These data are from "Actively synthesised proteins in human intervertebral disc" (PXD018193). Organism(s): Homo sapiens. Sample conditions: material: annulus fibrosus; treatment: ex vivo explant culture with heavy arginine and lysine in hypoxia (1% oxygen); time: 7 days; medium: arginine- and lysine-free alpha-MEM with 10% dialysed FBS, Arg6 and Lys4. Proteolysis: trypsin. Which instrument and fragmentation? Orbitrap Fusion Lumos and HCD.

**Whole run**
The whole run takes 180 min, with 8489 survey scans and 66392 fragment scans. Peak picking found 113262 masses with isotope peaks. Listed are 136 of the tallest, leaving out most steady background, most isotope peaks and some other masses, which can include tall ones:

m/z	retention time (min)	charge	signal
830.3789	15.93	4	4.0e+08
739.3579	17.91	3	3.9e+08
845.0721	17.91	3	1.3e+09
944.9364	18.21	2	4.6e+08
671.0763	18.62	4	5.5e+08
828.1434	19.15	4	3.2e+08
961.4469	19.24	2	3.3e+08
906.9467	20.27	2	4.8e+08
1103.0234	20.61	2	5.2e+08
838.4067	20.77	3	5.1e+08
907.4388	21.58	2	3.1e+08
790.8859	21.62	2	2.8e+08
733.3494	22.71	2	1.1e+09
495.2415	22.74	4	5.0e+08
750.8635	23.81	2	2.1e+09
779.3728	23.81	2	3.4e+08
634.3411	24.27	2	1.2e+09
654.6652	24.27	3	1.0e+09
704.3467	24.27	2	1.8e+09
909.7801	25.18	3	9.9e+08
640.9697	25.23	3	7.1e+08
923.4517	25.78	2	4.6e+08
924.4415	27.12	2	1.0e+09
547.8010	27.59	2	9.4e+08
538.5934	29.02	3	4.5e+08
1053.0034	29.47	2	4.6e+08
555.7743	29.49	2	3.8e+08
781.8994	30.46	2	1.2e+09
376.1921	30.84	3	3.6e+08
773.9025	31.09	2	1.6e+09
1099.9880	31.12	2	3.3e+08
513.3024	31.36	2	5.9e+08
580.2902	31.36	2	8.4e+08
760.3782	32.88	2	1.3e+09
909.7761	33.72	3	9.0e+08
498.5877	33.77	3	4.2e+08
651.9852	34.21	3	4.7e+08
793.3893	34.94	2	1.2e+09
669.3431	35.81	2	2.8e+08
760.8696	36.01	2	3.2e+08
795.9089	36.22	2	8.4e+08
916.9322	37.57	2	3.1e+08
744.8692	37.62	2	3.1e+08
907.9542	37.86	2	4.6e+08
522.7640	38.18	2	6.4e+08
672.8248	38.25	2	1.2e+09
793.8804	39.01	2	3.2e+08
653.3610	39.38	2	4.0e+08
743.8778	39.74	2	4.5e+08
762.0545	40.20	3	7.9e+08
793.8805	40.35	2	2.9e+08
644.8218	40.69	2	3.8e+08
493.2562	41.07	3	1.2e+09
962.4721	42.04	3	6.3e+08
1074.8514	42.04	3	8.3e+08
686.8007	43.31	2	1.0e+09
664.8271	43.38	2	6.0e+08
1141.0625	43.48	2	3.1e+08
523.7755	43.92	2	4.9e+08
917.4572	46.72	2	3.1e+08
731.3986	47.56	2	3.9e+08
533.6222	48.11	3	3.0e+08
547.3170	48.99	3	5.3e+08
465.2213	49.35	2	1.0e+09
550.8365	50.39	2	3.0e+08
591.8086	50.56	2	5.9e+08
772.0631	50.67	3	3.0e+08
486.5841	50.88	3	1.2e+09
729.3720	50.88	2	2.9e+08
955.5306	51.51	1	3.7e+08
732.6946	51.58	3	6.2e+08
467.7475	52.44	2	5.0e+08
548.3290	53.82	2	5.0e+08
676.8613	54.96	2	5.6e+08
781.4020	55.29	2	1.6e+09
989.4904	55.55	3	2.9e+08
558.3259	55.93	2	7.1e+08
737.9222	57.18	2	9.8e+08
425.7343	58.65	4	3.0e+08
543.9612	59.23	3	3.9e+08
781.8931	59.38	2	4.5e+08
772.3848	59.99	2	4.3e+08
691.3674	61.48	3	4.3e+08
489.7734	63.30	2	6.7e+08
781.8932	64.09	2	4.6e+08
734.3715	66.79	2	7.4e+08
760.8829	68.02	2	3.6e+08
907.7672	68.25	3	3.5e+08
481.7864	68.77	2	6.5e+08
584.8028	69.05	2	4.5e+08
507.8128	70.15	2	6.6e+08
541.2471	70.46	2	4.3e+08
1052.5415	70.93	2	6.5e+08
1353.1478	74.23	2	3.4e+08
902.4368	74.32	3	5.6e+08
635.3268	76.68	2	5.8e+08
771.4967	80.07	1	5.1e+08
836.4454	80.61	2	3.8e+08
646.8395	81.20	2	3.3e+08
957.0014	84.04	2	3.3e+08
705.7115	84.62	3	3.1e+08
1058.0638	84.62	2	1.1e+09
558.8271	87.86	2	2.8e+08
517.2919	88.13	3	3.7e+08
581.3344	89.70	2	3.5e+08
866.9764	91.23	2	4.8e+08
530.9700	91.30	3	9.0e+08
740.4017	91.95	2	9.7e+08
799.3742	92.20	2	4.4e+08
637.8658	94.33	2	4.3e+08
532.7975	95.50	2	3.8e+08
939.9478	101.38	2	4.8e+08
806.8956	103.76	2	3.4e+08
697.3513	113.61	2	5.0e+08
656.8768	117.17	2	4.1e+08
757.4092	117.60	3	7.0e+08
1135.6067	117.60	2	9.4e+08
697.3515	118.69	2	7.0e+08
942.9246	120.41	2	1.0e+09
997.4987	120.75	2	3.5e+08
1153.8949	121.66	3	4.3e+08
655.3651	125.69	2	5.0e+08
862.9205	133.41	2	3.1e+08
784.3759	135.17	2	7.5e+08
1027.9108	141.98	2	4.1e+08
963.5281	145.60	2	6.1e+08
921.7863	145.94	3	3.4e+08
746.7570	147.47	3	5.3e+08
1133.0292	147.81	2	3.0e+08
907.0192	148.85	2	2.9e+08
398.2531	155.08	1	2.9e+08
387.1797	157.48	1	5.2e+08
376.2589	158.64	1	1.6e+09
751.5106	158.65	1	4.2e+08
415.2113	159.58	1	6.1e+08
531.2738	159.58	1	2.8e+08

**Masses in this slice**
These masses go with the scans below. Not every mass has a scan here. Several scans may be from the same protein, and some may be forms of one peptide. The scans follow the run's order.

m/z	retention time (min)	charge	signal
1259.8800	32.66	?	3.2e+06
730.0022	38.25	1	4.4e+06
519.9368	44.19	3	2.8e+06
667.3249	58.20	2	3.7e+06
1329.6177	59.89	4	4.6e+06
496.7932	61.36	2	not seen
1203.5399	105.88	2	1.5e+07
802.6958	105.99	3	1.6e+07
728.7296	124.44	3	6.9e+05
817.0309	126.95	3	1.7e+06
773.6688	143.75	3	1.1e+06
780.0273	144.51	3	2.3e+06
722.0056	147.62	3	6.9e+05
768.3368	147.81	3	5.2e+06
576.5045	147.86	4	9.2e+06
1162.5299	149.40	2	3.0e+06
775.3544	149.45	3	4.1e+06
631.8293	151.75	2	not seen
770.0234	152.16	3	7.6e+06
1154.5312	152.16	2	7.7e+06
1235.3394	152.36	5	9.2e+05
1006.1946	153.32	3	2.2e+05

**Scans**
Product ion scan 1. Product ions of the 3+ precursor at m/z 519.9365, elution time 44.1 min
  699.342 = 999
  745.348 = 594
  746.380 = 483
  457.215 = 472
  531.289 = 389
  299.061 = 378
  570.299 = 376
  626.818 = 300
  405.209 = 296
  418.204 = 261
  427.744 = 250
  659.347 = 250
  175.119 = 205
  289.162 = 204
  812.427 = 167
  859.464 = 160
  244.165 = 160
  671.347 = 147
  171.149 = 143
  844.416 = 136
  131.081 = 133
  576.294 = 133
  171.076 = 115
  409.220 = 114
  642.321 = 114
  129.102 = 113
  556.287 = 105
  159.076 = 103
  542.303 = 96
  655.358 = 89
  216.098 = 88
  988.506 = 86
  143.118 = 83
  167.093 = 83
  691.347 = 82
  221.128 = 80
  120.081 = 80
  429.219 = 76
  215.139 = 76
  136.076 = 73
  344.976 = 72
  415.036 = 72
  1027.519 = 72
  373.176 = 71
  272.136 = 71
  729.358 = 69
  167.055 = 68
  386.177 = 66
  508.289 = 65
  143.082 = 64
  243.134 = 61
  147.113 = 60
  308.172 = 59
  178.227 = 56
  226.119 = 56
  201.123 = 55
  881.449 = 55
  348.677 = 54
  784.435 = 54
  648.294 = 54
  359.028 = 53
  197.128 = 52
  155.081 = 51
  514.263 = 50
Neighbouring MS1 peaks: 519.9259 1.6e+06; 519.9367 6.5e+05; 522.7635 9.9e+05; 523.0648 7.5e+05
Matches:
- RDNALELSQLENR	99%
From: Angiopoietin-related protein 2 (ANGPTL2, Q9UKU9)
Annotation: 175.119 y_1+, 201.123 int(LS), 215.139 int(LE-CO), 216.098 int(SQ), 243.134 int(LE), 272.136 b_2+, 289.162 y_2+, 386.177 b_3+, 418.204 y_3+, 429.219 a_4+, 457.215 b_4+, 514.263 b_9++, 531.289 y_4+, 542.303 a_5+, 570.299 b_5+, 626.818 b_11-NH3++, 642.321 y_5-NH3+, 659.347 y_5+, 671.347 a_6+, 699.342 b_6+, 729.358 y_6-NH3+, 746.380 y_6+, 784.435 a_7+, 812.427 b_7+, 859.464 y_7+, 881.449 b_8-H2O+, 988.506 y_8+, 1027.519 b_9+

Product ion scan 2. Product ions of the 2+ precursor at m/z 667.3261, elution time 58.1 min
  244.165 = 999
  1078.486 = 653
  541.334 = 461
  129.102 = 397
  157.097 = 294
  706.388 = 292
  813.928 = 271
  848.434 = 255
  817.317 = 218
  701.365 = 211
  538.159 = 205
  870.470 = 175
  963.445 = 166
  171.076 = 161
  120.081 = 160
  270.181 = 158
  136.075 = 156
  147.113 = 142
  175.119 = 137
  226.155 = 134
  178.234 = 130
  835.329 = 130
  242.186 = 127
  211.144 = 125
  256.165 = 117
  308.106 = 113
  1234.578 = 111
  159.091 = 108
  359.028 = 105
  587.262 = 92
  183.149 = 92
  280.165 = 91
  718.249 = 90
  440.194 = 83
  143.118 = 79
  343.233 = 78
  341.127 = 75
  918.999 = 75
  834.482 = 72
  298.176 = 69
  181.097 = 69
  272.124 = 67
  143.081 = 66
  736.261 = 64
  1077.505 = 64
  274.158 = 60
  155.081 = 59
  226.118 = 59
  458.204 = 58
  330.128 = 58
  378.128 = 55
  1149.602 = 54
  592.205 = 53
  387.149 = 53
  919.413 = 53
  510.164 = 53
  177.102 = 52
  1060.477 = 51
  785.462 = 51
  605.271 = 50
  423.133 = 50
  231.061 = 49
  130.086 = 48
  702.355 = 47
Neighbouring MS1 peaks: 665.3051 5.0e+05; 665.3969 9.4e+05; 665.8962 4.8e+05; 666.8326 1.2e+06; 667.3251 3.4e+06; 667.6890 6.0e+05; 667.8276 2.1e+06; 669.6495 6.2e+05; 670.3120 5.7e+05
Matches:
- VDRRSSDDEVR	55%
- VRESDEETQIK	10%
From: Coiled-coil domain-containing protein 71 (CCDC71, Q8IV32), if the peptide is right
Annotation, taking the likeliest candidate: 175.119 y_1+, 701.365 b_6+, 963.445 y_8+, 1060.477 b_9+, 1234.578 y_10+
Likely co-fragmented peptide: VGVNDFC[+57.0215]PTVPK, charge 2, m/z 666.83; its peaks: 147.113 y_1+, 157.097 b_2+, 244.165 y_2+, 256.165 b_3+, 343.233 y_3+, 541.334 y_5+, 848.434 y_7+, 1077.505 y_9+

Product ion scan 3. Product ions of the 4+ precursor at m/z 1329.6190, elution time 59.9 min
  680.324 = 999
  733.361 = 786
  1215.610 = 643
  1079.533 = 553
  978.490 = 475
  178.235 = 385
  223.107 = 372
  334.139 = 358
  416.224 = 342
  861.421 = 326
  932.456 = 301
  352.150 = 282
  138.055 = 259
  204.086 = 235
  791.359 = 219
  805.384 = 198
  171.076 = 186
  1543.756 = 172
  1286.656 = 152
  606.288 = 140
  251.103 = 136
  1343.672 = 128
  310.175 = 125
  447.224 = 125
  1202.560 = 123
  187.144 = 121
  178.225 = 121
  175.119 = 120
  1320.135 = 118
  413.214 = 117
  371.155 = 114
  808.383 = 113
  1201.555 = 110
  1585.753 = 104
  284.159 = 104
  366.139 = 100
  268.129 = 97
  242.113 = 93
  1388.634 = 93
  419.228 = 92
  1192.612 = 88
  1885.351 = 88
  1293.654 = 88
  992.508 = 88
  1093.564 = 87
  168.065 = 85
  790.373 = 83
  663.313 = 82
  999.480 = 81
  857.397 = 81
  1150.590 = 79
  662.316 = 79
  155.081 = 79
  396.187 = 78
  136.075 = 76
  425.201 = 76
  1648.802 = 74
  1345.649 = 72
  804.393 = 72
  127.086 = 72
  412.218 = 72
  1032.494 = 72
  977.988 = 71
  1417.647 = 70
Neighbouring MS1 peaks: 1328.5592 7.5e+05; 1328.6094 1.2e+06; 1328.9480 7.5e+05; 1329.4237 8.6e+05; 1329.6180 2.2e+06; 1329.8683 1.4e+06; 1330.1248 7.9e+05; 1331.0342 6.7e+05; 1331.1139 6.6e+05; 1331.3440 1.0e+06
Matches: no confident match

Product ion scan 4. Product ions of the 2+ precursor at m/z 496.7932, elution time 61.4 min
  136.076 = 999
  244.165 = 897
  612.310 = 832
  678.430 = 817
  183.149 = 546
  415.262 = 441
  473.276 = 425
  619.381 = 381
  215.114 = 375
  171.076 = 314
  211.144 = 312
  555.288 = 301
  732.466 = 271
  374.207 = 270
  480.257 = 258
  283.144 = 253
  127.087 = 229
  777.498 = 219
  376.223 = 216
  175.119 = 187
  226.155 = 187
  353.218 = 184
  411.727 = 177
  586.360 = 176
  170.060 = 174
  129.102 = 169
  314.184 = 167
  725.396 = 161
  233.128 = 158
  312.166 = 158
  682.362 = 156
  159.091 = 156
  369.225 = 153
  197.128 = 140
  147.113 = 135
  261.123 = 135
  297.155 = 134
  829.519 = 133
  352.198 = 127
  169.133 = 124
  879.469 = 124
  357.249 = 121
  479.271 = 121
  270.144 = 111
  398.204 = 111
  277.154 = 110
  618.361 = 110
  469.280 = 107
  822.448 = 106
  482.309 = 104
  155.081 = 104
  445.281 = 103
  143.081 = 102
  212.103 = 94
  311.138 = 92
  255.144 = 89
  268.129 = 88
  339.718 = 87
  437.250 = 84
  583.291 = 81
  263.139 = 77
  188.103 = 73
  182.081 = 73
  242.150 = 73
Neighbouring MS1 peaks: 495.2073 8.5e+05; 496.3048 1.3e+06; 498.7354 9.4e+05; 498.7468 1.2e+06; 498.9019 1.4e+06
Matches:
- YPLYVIPK	99%
From: 2-phosphoxylose phosphatase 1 (PXYLP1, Q8TE99)
Annotation: 129.102 y_1-H2O+, 136.076 imm Y, 147.113 y_1+, 226.155 y_2-H2O+, 233.128 a_2+, 244.165 y_2+, 261.123 b_2+, 357.249 y_3+, 374.207 b_3+, 376.223 int(LYV), 415.262 y_7++, 473.276 int(PLYV), 586.360 int(PLYVI), 619.381 y_5+, 732.466 y_6+, 829.519 y_7+

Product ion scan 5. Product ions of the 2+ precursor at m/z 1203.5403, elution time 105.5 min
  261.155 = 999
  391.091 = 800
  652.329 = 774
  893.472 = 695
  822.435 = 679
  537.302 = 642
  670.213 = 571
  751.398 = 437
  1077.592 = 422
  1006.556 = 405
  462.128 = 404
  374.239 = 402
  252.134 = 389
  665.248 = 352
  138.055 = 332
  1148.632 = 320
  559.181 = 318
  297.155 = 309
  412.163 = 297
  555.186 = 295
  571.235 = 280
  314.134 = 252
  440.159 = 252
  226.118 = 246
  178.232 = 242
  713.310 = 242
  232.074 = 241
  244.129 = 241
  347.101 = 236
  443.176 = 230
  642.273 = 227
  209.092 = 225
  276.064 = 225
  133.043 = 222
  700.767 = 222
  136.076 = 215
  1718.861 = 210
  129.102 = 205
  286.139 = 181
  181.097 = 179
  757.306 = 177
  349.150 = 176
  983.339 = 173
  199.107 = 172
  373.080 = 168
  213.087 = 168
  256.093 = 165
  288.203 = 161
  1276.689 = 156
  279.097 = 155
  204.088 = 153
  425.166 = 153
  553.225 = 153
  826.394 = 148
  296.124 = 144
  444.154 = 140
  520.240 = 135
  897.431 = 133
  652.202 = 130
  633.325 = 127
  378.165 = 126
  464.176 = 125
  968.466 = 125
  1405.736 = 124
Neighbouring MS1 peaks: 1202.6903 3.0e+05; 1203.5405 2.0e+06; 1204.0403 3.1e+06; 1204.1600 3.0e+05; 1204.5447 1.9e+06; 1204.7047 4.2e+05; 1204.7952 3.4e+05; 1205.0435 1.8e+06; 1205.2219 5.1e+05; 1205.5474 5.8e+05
Matches:
- EPAC[+57.0215]DDPDTEQAALAAVDYINK	99%
From: Alpha-2-HS-glycoprotein (AHSG, P12763, Bos taurus), a common contaminant
Annotation: 129.102 y_1-H2O+, 133.043 imm C(cam), 136.076 imm Y, 199.107 a_2+, 209.092 b_2-H2O+, 213.087 int(DP), 232.074 int(AC[+57.0215]), 244.129 y_2-NH3+, 261.155 y_2+, 276.064 int(C[+57.0215]D), 279.097 int(DY), 286.139 int(AVD), 296.124 int(PDT-H2O), 314.134 int(PDT), 347.101 int(AC[+57.0215]D), 374.239 y_3+, 378.165 int(VDY), 391.091 int(C[+57.0215]DD), 440.159 b_4-H2O+, 443.176 int(PDTE), 444.154 int(PAC[+57.0215]D), 462.128 int(AC[+57.0215]DD), 537.302 y_4+, 555.186 b_5-H2O+, 559.181 int(PAC[+57.0215]DD), 571.235 int(PDTEQ), 642.273 int(PDTEQA), 652.329 y_5+, 670.213 b_6-H2O+, 751.398 y_6+, 822.435 y_7+, 893.472 y_8+, 983.339 b_9-H2O+, 1006.556 y_9+, 1077.592 y_10+, 1148.632 y_11+, 1276.689 y_12+, 1405.736 y_13+, 1718.861 y_16+

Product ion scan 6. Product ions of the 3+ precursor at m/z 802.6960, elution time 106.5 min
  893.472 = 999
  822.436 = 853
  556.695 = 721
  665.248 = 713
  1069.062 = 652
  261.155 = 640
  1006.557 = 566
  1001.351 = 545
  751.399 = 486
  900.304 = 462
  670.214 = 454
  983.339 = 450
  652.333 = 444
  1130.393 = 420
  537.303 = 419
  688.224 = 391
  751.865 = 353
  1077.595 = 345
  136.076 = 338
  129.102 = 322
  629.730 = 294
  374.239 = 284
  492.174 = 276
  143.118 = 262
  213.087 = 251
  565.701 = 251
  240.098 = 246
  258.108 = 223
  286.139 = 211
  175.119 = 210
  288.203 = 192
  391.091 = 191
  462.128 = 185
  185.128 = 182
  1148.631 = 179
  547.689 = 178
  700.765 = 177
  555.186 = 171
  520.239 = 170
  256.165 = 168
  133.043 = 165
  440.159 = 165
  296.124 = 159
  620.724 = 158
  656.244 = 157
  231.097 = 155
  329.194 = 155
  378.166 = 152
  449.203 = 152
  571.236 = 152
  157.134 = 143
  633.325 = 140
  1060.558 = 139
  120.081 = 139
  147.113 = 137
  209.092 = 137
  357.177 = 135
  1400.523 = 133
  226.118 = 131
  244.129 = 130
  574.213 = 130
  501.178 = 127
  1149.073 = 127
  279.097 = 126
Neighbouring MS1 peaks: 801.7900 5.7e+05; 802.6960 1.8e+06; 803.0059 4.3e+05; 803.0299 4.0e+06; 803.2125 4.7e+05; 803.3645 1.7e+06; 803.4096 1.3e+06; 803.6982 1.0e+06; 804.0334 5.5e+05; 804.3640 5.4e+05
The same neutral mass as scan 5, in a different charge state. The peaks in common include scan 5's y_4+, y_5+, y_6+, y_7+, y_8+, y_9+, y_10+ and y_11+.
Matches:
- EPAC[+57.0215]DDPDTEQAALAAVDYINK	75%
- PEAC[+57.0215]DDPDTEQAALAAVDYINK	25%
From: Alpha-2-HS-glycoprotein (AHSG, P12763, Bos taurus), a common contaminant, if the peptide is right
Annotation, taking the likeliest candidate: 129.102 y_1-H2O+, 133.043 imm C(cam), 136.076 imm Y, 147.113 y_1+, 157.134 int(AL-CO), 185.128 int(AL), 209.092 b_2-H2O+, 213.087 int(DP), 231.097 int(TE), 240.098 int(EQ-H2O), 244.129 y_2-NH3+, 256.165 int(AAL), 258.108 int(EQ), 261.155 y_2+, 279.097 int(DY), 286.139 int(AVD), 357.177 int(AAVD), 374.239 y_3+, 378.166 int(VDY), 391.091 int(C[+57.0215]DD), 440.159 b_4-H2O+, 449.203 int(AVDY), 462.128 int(AC[+57.0215]DD), 537.303 y_4+, 555.186 b_5-H2O+, 571.236 int(PDTEQ), 652.333 y_5+, 670.214 b_6-H2O+, 688.224 b_6+, 751.399 y_6+, 822.436 y_7+, 893.472 y_8+, 900.304 b_8+, 983.339 b_9-H2O+, 1001.351 b_9+, 1006.557 y_9+, 1060.558 y_10-NH3+, 1077.595 y_10+, 1130.393 b_10+, 1148.631 y_11+, 1400.523 b_13+

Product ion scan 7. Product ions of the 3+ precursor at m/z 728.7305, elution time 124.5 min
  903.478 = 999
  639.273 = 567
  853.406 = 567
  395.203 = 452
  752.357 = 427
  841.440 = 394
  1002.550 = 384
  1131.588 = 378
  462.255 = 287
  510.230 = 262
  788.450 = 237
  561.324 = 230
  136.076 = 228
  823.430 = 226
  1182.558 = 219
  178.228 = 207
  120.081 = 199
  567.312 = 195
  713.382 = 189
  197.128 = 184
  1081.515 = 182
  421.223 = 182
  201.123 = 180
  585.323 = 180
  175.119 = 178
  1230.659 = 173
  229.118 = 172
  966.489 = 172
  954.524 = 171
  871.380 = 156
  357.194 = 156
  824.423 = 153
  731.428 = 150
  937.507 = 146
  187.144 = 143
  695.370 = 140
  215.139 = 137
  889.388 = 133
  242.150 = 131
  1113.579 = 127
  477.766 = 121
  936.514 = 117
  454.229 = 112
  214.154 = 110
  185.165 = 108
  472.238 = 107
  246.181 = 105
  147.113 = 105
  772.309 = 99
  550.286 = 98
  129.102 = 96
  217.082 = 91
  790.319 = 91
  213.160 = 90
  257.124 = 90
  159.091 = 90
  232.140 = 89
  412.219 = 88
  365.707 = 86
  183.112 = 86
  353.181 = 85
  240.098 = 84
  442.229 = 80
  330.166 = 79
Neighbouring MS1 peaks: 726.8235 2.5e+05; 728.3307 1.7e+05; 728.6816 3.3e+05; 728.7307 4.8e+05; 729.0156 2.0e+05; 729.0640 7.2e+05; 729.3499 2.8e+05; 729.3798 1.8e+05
Matches:
- QIETLQQLVEVDGGIVSEVK	99%
From: Angiopoietin-related protein 2 (ANGPTL2, Q9UKU9)
Annotation: 129.102 y_1-H2O+, 147.113 y_1+, 185.165 int(LV-CO), 187.144 int(TL-CO), 197.128 int(TL-H2O), 201.123 int(VE-CO), 213.160 int(LV), 214.154 a_2+, 215.139 int(TL), 217.082 int(SE), 229.118 int(VE), 242.150 b_2+, 246.181 y_2+, 257.124 int(QQ), 353.181 b_3-H2O+, 454.229 b_4-H2O+, 462.255 y_4+, 472.238 b_4+, 561.324 y_5+, 567.312 b_5-H2O+, 585.323 b_5+, 695.370 b_6-H2O+, 713.382 b_6+, 731.428 y_7+, 788.450 y_8+, 823.430 b_7-H2O+, 841.440 b_7+, 903.478 y_9+, 936.514 b_8-H2O+, 954.524 b_8+, 1002.550 y_10+, 1113.579 y_11-H2O+, 1131.588 y_11+, 1230.659 y_12+

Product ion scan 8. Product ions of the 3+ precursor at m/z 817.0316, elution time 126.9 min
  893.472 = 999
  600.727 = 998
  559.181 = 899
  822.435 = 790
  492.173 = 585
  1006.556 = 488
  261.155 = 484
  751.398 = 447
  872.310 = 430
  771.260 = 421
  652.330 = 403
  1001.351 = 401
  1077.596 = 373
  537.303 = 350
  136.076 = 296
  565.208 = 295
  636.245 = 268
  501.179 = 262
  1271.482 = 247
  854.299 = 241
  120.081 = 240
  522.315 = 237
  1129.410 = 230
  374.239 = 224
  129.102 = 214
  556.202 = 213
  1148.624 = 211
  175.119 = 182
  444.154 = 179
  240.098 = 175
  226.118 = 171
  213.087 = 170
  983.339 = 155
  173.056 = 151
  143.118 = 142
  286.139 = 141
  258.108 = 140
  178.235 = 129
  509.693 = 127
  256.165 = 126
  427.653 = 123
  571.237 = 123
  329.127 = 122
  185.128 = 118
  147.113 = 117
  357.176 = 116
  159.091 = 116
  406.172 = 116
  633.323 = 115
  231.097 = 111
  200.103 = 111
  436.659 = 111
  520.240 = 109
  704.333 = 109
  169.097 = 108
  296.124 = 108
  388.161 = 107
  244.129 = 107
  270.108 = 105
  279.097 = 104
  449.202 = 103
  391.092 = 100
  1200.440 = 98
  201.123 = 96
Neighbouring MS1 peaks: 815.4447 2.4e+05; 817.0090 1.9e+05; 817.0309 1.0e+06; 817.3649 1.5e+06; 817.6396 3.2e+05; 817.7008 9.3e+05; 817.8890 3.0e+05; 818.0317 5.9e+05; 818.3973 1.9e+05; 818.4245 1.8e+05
Against scan 5, the neutral mass is about 43.01 Da heavier. The peaks in common include scan 5's y_4+, y_5+, y_6+, y_7+, y_8+, y_9+, y_10+ and y_11+.
Matches:
- [+43.0058]-EPAC[+57.0215]DDPDTEQAALAAVDYINK	85%
From: Alpha-2-HS-glycoprotein (AHSG, P12763, Bos taurus), a common contaminant
Annotation: 129.102 y_1-H2O+, 136.076 imm Y, 147.113 y_1+, 173.056 b_1+, 244.129 y_2-NH3+, 256.165 int(AAL), 261.155 y_2+, 270.108 b_2+, 286.139 int(AVD), 329.127 int(PAC[+57.0215]), 357.176 int(AAVD), 374.239 y_3+, 391.092 int(C[+57.0215]DD), 444.154 int(PAC[+57.0215]D), 449.202 int(AVDY), 501.179 b_4+, 537.303 y_4+, 559.181 int(PAC[+57.0215]DD), 571.237 int(PDTEQ), 652.330 y_5+, 751.398 y_6+, 822.435 y_7+, 893.472 y_8+, 1006.556 y_9+, 1077.596 y_10+, 1148.624 y_11+

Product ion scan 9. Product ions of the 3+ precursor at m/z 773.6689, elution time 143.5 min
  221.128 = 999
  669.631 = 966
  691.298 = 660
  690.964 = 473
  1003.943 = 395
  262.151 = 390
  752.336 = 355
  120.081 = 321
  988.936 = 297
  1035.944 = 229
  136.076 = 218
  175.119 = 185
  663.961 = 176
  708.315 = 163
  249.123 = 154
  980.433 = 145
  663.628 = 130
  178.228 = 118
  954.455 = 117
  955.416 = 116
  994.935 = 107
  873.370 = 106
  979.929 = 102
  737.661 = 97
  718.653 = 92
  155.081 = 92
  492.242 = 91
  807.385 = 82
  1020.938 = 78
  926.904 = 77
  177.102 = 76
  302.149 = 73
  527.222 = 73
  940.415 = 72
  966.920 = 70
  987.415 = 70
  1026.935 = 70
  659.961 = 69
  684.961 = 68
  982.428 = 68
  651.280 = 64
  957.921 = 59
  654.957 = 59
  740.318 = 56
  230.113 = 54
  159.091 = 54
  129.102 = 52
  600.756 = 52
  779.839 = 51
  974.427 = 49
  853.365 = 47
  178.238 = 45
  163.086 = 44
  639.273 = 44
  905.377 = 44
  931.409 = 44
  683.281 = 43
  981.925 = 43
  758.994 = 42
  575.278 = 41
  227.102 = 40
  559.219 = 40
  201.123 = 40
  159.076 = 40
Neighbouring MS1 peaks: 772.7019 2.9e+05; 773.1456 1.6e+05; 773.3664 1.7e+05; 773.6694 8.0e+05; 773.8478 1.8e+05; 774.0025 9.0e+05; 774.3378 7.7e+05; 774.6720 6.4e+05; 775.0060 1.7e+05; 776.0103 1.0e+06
Matches:
- TFP[+15.9949]GFFSPMLGEFVSETESR plus a calcium ion in place of two protons (+37.947 Da), site not determined	25%
- TFPGFFSPM[+15.9949]LGEFVSETESR and a calcium ion in place of two protons (+37.947 Da), position not fixed by the fragments	10%
From: Fibrinogen alpha chain (FGA, P02671), if the peptide is right
Annotation, taking the likeliest candidate: 120.081 imm F, 175.119 y_1+, 221.128 a_2+, 249.123 b_2+, 262.151 y_2+, 492.242 y_4+, 690.964 y_18+++, 691.298 y_18+++ 13C, 708.315 y_6+, 807.385 y_7+, 954.455 y_8+, 1026.935 y_18-H2O++, 1035.944 y_18++

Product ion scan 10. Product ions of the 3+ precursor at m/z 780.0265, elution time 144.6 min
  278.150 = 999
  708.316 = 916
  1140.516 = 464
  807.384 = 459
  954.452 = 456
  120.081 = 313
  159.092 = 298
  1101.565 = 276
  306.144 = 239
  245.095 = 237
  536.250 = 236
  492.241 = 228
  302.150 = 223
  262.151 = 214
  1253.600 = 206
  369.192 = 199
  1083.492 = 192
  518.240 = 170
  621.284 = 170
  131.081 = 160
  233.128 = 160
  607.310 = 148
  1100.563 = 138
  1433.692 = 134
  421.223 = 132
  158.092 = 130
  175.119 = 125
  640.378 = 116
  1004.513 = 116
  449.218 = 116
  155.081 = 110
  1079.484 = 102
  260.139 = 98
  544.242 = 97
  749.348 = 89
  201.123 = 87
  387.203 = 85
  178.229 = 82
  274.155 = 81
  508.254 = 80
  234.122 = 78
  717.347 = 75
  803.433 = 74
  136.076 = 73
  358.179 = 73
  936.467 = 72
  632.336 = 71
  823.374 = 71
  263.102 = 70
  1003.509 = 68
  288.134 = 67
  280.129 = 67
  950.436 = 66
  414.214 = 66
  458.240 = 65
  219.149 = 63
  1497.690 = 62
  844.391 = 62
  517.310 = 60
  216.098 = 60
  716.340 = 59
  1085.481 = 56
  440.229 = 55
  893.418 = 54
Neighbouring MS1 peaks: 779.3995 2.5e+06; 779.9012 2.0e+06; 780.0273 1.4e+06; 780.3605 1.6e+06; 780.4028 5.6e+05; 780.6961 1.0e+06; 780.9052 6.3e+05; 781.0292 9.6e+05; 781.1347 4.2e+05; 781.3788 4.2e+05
Matches:
- [+57.0215]-TFPGFFSPM[+15.9949]LGEFVSETESR	35%
- [+57.0215]-TFPGFFSP[+15.9949]MLGEFVSETESR	25%
From: Fibrinogen alpha chain (FGA, P02671), if the peptide is right
Annotation, taking the likeliest candidate: 120.081 imm F, 131.081 a_1+, 155.081 int(PG), 158.092 y_1-NH3+, 175.119 y_1+, 245.095 int(PM[+15.9949]), 262.151 y_2+, 278.150 a_2+, 288.134 b_2-H2O+, 302.150 int(FPG), 306.144 b_2+, 358.179 int(PM[+15.9949]L), 449.218 int(FPGF), 492.241 y_4+, 536.250 int(PGFFS), 544.242 int(PM[+15.9949]LGE), 621.284 y_5+, 708.316 y_6+, 717.347 y_13-CH4SO++, 749.348 y_13++, 807.384 y_7+, 823.374 b_7-H2O+, 954.452 y_8+, 1083.492 y_9+, 1085.481 b_9+, 1140.516 y_10+, 1253.600 y_11+, 1433.692 y_13-CH4SO+, 1497.690 y_13+

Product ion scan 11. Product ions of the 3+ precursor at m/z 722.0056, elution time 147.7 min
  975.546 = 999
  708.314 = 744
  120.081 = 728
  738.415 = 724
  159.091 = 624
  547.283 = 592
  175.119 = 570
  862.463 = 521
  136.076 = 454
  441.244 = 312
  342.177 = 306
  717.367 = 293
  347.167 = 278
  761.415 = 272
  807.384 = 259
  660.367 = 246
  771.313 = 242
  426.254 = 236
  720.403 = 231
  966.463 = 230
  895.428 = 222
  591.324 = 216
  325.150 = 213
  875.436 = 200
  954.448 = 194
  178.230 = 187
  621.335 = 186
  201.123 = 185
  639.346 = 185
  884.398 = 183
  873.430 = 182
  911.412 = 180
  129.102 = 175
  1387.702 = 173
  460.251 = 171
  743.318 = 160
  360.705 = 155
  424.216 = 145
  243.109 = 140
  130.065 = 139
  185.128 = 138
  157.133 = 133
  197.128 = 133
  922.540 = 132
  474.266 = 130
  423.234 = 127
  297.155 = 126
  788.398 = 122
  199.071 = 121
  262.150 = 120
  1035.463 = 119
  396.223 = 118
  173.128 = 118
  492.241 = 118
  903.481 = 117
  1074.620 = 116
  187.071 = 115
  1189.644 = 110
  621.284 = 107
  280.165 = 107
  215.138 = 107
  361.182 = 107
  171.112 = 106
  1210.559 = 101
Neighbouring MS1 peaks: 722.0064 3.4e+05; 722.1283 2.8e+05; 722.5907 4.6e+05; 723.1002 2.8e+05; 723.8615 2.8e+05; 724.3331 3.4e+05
Matches:
- FPGFFSPMLGEFVSETESR	90%
From: Fibrinogen alpha chain (FGA, P02671)
Annotation: 120.081 imm F, 175.119 y_1+, 262.150 y_2+, 492.241 y_4+, 621.284 y_5+, 708.314 y_6+, 807.384 y_7+, 911.412 b_8+, 954.448 y_8+, 1210.559 b_11+

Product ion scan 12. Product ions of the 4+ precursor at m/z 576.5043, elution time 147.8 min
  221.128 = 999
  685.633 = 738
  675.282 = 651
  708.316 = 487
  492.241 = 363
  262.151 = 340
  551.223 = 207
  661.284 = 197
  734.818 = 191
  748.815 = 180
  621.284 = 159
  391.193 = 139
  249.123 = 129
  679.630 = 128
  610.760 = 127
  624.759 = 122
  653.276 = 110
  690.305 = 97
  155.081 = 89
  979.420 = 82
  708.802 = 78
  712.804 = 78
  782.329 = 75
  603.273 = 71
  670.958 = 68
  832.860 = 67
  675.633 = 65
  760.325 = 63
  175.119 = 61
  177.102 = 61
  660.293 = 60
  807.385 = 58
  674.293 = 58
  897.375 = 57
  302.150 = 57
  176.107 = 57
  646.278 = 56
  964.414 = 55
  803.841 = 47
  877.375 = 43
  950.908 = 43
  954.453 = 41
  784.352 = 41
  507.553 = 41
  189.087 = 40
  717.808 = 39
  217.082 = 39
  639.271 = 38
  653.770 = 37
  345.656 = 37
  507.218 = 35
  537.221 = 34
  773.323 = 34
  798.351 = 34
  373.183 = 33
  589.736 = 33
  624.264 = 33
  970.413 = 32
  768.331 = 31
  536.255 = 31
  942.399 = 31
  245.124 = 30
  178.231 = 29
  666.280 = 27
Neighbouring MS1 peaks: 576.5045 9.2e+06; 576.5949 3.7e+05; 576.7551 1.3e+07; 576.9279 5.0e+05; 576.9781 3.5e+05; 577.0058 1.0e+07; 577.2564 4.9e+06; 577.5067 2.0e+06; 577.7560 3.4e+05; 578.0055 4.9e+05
Against scan 11, this peptide measures about 138.99 Da heavier. Shared peaks include that scan's y_1+, y_2+, y_4+, y_5+, y_6+, y_7+ and y_8+.
Matches:
- TFPGFFSPMLGEFVSETESR with a calcium ion in place of two protons (+37.947 Da) (unlocalised)	90%
From: Fibrinogen alpha chain (FGA, P02671)
Annotation: 155.081 int(PG), 175.119 y_1+, 189.087 int(SE-CO), 217.082 int(SE), 221.128 a_2+, 245.124 y_2-NH3+, 249.123 b_2+, 262.151 y_2+, 302.150 int(FPG), 345.656 y_6-H2O++, 373.183 y_3-H2O+, 391.193 y_3+, 492.241 y_4+, 589.736 y_10++, 603.273 y_5-H2O+, 621.284 y_5+, 646.278 y_11++, 690.305 y_6-H2O+, 708.316 y_6+, 760.325 y_13++, 803.841 y_14++, 807.385 y_7+, 877.375 y_15++, 942.399 y_16-NH3++, 950.908 y_16++, 954.453 y_8+, 970.413 y_17-H2O++, 979.420 y_17++

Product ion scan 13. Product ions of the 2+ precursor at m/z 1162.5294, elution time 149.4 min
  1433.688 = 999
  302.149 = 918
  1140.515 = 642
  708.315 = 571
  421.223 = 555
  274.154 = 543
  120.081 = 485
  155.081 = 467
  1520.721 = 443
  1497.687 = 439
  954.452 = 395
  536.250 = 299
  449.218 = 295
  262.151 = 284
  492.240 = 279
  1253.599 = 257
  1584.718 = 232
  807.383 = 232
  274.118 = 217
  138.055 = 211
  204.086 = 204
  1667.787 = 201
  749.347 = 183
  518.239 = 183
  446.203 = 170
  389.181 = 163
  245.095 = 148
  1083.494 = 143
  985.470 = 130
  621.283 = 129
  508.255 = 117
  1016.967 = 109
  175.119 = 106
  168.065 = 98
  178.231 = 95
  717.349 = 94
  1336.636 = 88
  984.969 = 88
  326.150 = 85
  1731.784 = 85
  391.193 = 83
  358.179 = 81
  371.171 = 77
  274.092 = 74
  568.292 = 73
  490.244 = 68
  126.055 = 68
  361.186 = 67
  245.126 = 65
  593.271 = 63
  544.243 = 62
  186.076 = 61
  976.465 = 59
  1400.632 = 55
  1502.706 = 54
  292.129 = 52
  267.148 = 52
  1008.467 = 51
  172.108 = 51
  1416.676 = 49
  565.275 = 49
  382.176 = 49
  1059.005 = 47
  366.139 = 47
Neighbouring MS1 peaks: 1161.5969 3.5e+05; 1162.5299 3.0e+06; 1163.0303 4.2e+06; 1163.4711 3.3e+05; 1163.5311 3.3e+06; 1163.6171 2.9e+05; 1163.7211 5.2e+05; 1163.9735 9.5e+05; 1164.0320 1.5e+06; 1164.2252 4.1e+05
Compared with scan 12, this peptide measures about 21.06 Da heavier. The peaks in common include that scan's y_1+, y_2+, y_3+, y_4+, y_5+, y_6+, y_7+ and y_8+.
Matches:
- [+43.0058]-TFPGFFSPM[+15.9949]LGEFVSETESR	85%
From: Fibrinogen alpha chain (FGA, P02671)
Annotation: 120.081 imm F, 155.081 int(PG), 175.119 y_1+, 245.095 int(PM[+15.9949]), 245.126 y_2-NH3+, 262.151 y_2+, 274.118 b_2-H2O+, 292.129 b_2+, 302.149 int(FPG), 358.179 int(PM[+15.9949]L), 361.186 a_3+, 371.171 b_3-H2O+, 382.176 int(FFS), 389.181 b_3+, 391.193 y_3+, 446.203 b_4+, 449.218 int(FPGF), 492.240 y_4+, 536.250 int(PGFFS), 544.243 int(PM[+15.9949]LGE), 565.275 a_5+, 593.271 b_5+, 621.283 y_5+, 708.315 y_6+, 717.349 y_13-CH4SO++, 749.347 y_13++, 807.383 y_7+, 954.452 y_8+, 984.969 y_18-CH4SO++, 985.470 y_18-CH4SO++ 13C, 1016.967 y_18++, 1083.494 y_9+, 1140.515 y_10+, 1253.599 y_11+, 1336.636 y_12-CH4SO+, 1400.632 y_12+, 1433.688 y_13-CH4SO+, 1497.687 y_13+, 1520.721 y_14-CH4SO+, 1584.718 y_14+, 1667.787 y_15-CH4SO+, 1731.784 y_15+

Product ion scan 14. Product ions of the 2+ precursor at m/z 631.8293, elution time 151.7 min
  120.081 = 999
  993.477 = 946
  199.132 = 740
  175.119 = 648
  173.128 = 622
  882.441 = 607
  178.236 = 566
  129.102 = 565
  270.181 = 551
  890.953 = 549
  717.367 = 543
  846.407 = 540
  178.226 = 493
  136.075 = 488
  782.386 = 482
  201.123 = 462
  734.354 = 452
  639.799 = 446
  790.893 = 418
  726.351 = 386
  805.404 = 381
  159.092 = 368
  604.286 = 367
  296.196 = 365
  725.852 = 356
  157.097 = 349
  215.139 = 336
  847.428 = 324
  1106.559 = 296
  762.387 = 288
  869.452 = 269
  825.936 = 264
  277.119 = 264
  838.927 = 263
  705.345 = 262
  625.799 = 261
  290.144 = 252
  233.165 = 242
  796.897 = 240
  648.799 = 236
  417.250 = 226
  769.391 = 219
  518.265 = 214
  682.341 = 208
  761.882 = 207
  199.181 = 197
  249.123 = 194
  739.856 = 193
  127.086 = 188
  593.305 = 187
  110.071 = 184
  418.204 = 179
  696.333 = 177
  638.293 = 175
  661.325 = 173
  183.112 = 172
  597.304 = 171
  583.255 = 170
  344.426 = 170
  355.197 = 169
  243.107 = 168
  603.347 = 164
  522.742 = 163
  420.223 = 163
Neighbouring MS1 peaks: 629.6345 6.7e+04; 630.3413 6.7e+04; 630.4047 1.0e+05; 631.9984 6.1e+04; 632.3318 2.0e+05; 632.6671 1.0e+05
Matches:
- [+43.0058]-LIFELWQDR	85%
From: 2-phosphoxylose phosphatase 1 (PXYLP1, Q8TE99)
Annotation: 120.081 imm F, 129.102 a_1+, 157.097 b_1+, 159.092 imm W, 175.119 y_1+, 270.181 b_2+, 290.144 y_2+, 417.250 b_3+, 418.204 y_3+, 604.286 y_4+, 717.367 y_5+, 846.407 y_6+, 993.477 y_7+, 1106.559 y_8+

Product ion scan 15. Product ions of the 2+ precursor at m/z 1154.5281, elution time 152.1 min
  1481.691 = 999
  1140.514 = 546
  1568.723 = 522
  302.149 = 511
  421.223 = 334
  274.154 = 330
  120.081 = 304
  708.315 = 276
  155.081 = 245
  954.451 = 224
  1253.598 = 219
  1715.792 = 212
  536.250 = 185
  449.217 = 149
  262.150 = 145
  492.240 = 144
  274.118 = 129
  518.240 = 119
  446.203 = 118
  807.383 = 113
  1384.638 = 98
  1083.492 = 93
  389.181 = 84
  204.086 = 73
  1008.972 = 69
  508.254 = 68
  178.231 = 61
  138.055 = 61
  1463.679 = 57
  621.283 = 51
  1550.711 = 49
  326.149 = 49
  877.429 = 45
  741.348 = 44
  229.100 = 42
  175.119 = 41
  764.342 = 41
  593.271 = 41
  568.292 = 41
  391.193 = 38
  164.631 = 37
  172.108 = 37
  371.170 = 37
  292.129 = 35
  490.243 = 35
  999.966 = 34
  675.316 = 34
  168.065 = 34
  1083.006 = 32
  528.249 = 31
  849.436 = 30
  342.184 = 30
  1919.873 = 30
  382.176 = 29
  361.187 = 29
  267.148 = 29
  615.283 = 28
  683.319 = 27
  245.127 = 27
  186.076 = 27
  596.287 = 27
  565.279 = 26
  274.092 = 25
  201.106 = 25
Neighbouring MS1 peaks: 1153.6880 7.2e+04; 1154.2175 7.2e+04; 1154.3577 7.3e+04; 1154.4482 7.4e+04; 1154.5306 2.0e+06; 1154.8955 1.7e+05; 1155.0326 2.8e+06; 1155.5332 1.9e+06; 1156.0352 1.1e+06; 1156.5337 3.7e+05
Against scan 13, this peptide measures about 16.00 Da lighter. The peaks in common include scan 13's y_4+, y_5+, y_6+, y_7+, y_8+, y_9+, y_10+ and y_11+. Shifted by that mass, divided by the ion's charge: that scan's y_12+ to 1384.638, y_13+ to 1481.691, y_13++ to 741.348, y_14+ to 1568.723, y_15+ to 1715.792.
Matches:
- [+43.0058]-TFPGFFSPMLGEFVSETESR	85%
From: Fibrinogen alpha chain (FGA, P02671)
Annotation: 120.081 imm F, 155.081 int(PG), 175.119 y_1+, 201.106 int(PM-CO), 229.100 int(PM), 245.127 y_2-NH3+, 262.150 y_2+, 274.118 b_2-H2O+, 292.129 b_2+, 302.149 int(FPG), 342.184 int(PML), 361.187 a_3+, 371.170 b_3-H2O+, 382.176 int(FFS), 389.181 b_3+, 391.193 y_3+, 446.203 b_4+, 449.217 int(FPGF), 492.240 y_4+, 528.249 int(PMLGE), 536.250 int(PGFFS), 565.279 a_5+, 593.271 b_5+, 621.283 y_5+, 675.316 int(PMLGEF), 708.315 y_6+, 741.348 y_13++, 807.383 y_7+, 954.451 y_8+, 999.966 y_18-H2O++, 1008.972 y_18++, 1083.492 y_9+, 1140.514 y_10+, 1253.598 y_11+, 1384.638 y_12+, 1463.679 y_13-H2O+, 1481.691 y_13+, 1550.711 y_14-H2O+, 1568.723 y_14+, 1715.792 y_15+, 1919.873 y_17+

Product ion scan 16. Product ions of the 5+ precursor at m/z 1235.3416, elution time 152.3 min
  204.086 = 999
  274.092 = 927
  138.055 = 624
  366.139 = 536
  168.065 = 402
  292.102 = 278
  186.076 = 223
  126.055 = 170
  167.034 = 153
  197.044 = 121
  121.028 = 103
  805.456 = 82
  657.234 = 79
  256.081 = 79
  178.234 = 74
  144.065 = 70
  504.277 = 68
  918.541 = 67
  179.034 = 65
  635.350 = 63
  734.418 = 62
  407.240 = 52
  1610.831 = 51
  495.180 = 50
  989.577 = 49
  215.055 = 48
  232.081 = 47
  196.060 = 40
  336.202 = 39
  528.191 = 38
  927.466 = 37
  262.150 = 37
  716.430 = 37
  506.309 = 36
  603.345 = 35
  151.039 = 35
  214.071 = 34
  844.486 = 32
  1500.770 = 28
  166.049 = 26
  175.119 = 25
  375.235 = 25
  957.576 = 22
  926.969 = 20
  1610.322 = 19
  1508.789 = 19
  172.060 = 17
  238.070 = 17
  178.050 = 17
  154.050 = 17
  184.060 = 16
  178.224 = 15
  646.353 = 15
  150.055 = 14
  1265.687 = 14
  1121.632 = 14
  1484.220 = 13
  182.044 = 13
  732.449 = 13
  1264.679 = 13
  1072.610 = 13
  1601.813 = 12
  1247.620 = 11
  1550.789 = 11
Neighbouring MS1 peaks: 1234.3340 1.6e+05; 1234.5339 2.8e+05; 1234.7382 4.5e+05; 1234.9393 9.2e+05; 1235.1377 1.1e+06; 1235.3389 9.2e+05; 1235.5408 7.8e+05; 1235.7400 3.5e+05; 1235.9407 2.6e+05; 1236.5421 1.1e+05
Matches:
- VVHAVEVALATFNAESNGSYLQLVEISR carrying about 3156 Da of N-glycan of unsettled composition	90%
From: Alpha-2-HS-glycoprotein (AHSG, P12763, Bos taurus), a common contaminant
Annotation: 138.055 HexNAc fragment, 144.065 HexNAc fragment, 168.065 HexNAc-2H2O, 175.119 y_1+, 186.076 HexNAc-H2O, 204.086 HexNAc, 262.150 y_2+, 336.202 b_3+, 366.139 HexHexNAc, 375.235 y_3+, 407.240 b_4+, 504.277 y_4+, 506.309 b_5+, 528.191 Hex2HexNAc, 603.345 y_5+, 635.350 b_6+, 716.430 y_6+, 734.418 b_7+, 805.456 b_8+, 844.486 y_7+, 918.541 b_9+, 957.576 y_8+, 989.577 b_10+, 1072.610 b_11-H2O+, 1247.620 y_23-NH3++, 1264.679 y_11+, 1265.687 y_11+ 13C, 1508.789 Y0++, 1610.322 Y1++, 1610.831 Y1++ 13C

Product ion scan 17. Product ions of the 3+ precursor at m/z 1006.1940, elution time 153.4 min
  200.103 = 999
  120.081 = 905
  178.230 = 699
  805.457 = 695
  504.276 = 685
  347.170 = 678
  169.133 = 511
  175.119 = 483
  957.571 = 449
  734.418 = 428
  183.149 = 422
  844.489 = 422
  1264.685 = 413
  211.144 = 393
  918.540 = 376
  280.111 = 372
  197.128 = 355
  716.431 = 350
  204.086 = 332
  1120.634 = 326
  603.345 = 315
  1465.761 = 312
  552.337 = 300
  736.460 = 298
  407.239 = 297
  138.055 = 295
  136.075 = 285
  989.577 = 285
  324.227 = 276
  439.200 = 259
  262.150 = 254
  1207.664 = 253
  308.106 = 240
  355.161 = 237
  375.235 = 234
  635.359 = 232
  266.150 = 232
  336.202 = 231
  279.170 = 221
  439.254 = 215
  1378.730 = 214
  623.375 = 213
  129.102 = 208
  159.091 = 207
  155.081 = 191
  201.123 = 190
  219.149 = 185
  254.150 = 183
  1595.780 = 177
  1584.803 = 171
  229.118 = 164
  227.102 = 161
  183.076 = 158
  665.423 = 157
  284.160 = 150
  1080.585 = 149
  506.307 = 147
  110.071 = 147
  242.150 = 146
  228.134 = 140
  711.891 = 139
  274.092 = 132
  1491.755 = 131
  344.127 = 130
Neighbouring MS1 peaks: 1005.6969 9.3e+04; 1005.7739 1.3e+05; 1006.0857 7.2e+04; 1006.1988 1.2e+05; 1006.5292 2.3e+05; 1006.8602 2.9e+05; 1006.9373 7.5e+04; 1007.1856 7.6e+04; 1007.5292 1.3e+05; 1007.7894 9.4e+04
Matches:
- VVHAVEVALATFNAESNGSYLQLVEISR	99%
From: Alpha-2-HS-glycoprotein (AHSG, P12763, Bos taurus), a common contaminant
Annotation: 110.071 imm H, 120.081 imm F, 136.075 imm Y, 175.119 y_1+, 201.123 int(IS), 229.118 int(VE), 242.150 int(LQ), 262.150 y_2+, 336.202 b_3+, 375.235 y_3+, 407.239 b_4+, 504.276 y_4+, 506.307 b_5+, 603.345 y_5+, 711.891 b_14++, 716.431 y_6+, 734.418 b_7+, 805.457 b_8+, 844.489 y_7+, 918.540 b_9+, 957.571 y_8+, 989.577 b_10+, 1120.634 y_9+, 1207.664 y_10+, 1264.685 y_11+, 1378.730 y_12+, 1465.761 y_13+

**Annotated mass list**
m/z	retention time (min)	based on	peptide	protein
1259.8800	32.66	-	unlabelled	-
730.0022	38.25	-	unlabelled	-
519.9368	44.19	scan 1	RDNALELSQLENR	ANGPTL2
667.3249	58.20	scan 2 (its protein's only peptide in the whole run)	VDRRSSDDEVR (uncertain)	CCDC71, if the peptide is right (rests on one peptide)
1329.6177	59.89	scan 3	unlabelled	-
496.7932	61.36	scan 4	YPLYVIPK	PXYLP1
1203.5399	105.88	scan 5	EPAC[+57.0215]DDPDTEQAALAAVDYINK	AHSG of Bos taurus, a contaminant
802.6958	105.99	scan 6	EPAC[+57.0215]DDPDTEQAALAAVDYINK (uncertain)	AHSG of Bos taurus, a contaminant, if the peptide is right
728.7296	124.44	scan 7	QIETLQQLVEVDGGIVSEVK	ANGPTL2
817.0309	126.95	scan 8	[+43.0058]-EPAC[+57.0215]DDPDTEQAALAAVDYINK	AHSG of Bos taurus, a contaminant
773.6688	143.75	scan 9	TFP[+15.9949]GFFSPMLGEFVSETESR and a calcium ion in place of two protons (+37.947 Da), position not fixed by the fragments (only a guess)	FGA, if the peptide is right
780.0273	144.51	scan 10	[+57.0215]-TFPGFFSPM[+15.9949]LGEFVSETESR (only a guess)	FGA, if the peptide is right
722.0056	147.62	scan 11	FPGFFSPMLGEFVSETESR	FGA
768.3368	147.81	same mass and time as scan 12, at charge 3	TFPGFFSPMLGEFVSETESR with a calcium ion in place of two protons (+37.947 Da) (unlocalised)	FGA
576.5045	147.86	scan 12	TFPGFFSPMLGEFVSETESR, carrying a calcium ion in place of two protons (+37.947 Da) at an undetermined site	FGA
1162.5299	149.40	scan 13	[+43.0058]-TFPGFFSPM[+15.9949]LGEFVSETESR	FGA
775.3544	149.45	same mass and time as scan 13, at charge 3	[+43.0058]-TFPGFFSPM[+15.9949]LGEFVSETESR	FGA
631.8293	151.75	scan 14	[+43.0058]-LIFELWQDR	PXYLP1
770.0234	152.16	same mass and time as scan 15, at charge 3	[+43.0058]-TFPGFFSPMLGEFVSETESR	FGA
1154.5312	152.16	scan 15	[+43.0058]-TFPGFFSPMLGEFVSETESR	FGA
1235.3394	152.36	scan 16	VVHAVEVALATFNAESNGSYLQLVEISR carrying about 3156 Da of N-glycan of unsettled composition	AHSG of Bos taurus, a contaminant
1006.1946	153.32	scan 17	VVHAVEVALATFNAESNGSYLQLVEISR	AHSG of Bos taurus, a contaminant

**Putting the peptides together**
- Scans 1 and 7: 2 peptides of Angiopoietin-related protein 2 (ANGPTL2, Q9UKU9). These scans cover residues 102-121 and 149-161 of its 493 residues.
- Scans 4 and 14: 2 peptides of 2-phosphoxylose phosphatase 1 (PXYLP1, Q8TE99). These scans cover residues 101-108 and 403-411 of its 480 residues.
- Scans 5, 8, 16 and 17: 2 peptides of Alpha-2-HS-glycoprotein (AHSG, P12763, Bos taurus), a common contaminant. These scans cover residues 29-50 and 160-187 of its 359 residues. Scan 6 may belong here too.
- Scans 11, 12, 13 and 15: 2 peptides of Fibrinogen alpha chain (FGA, P02671). These scans cover residues 528-547 of its 866 residues. Scans 9 and 10 may belong here too.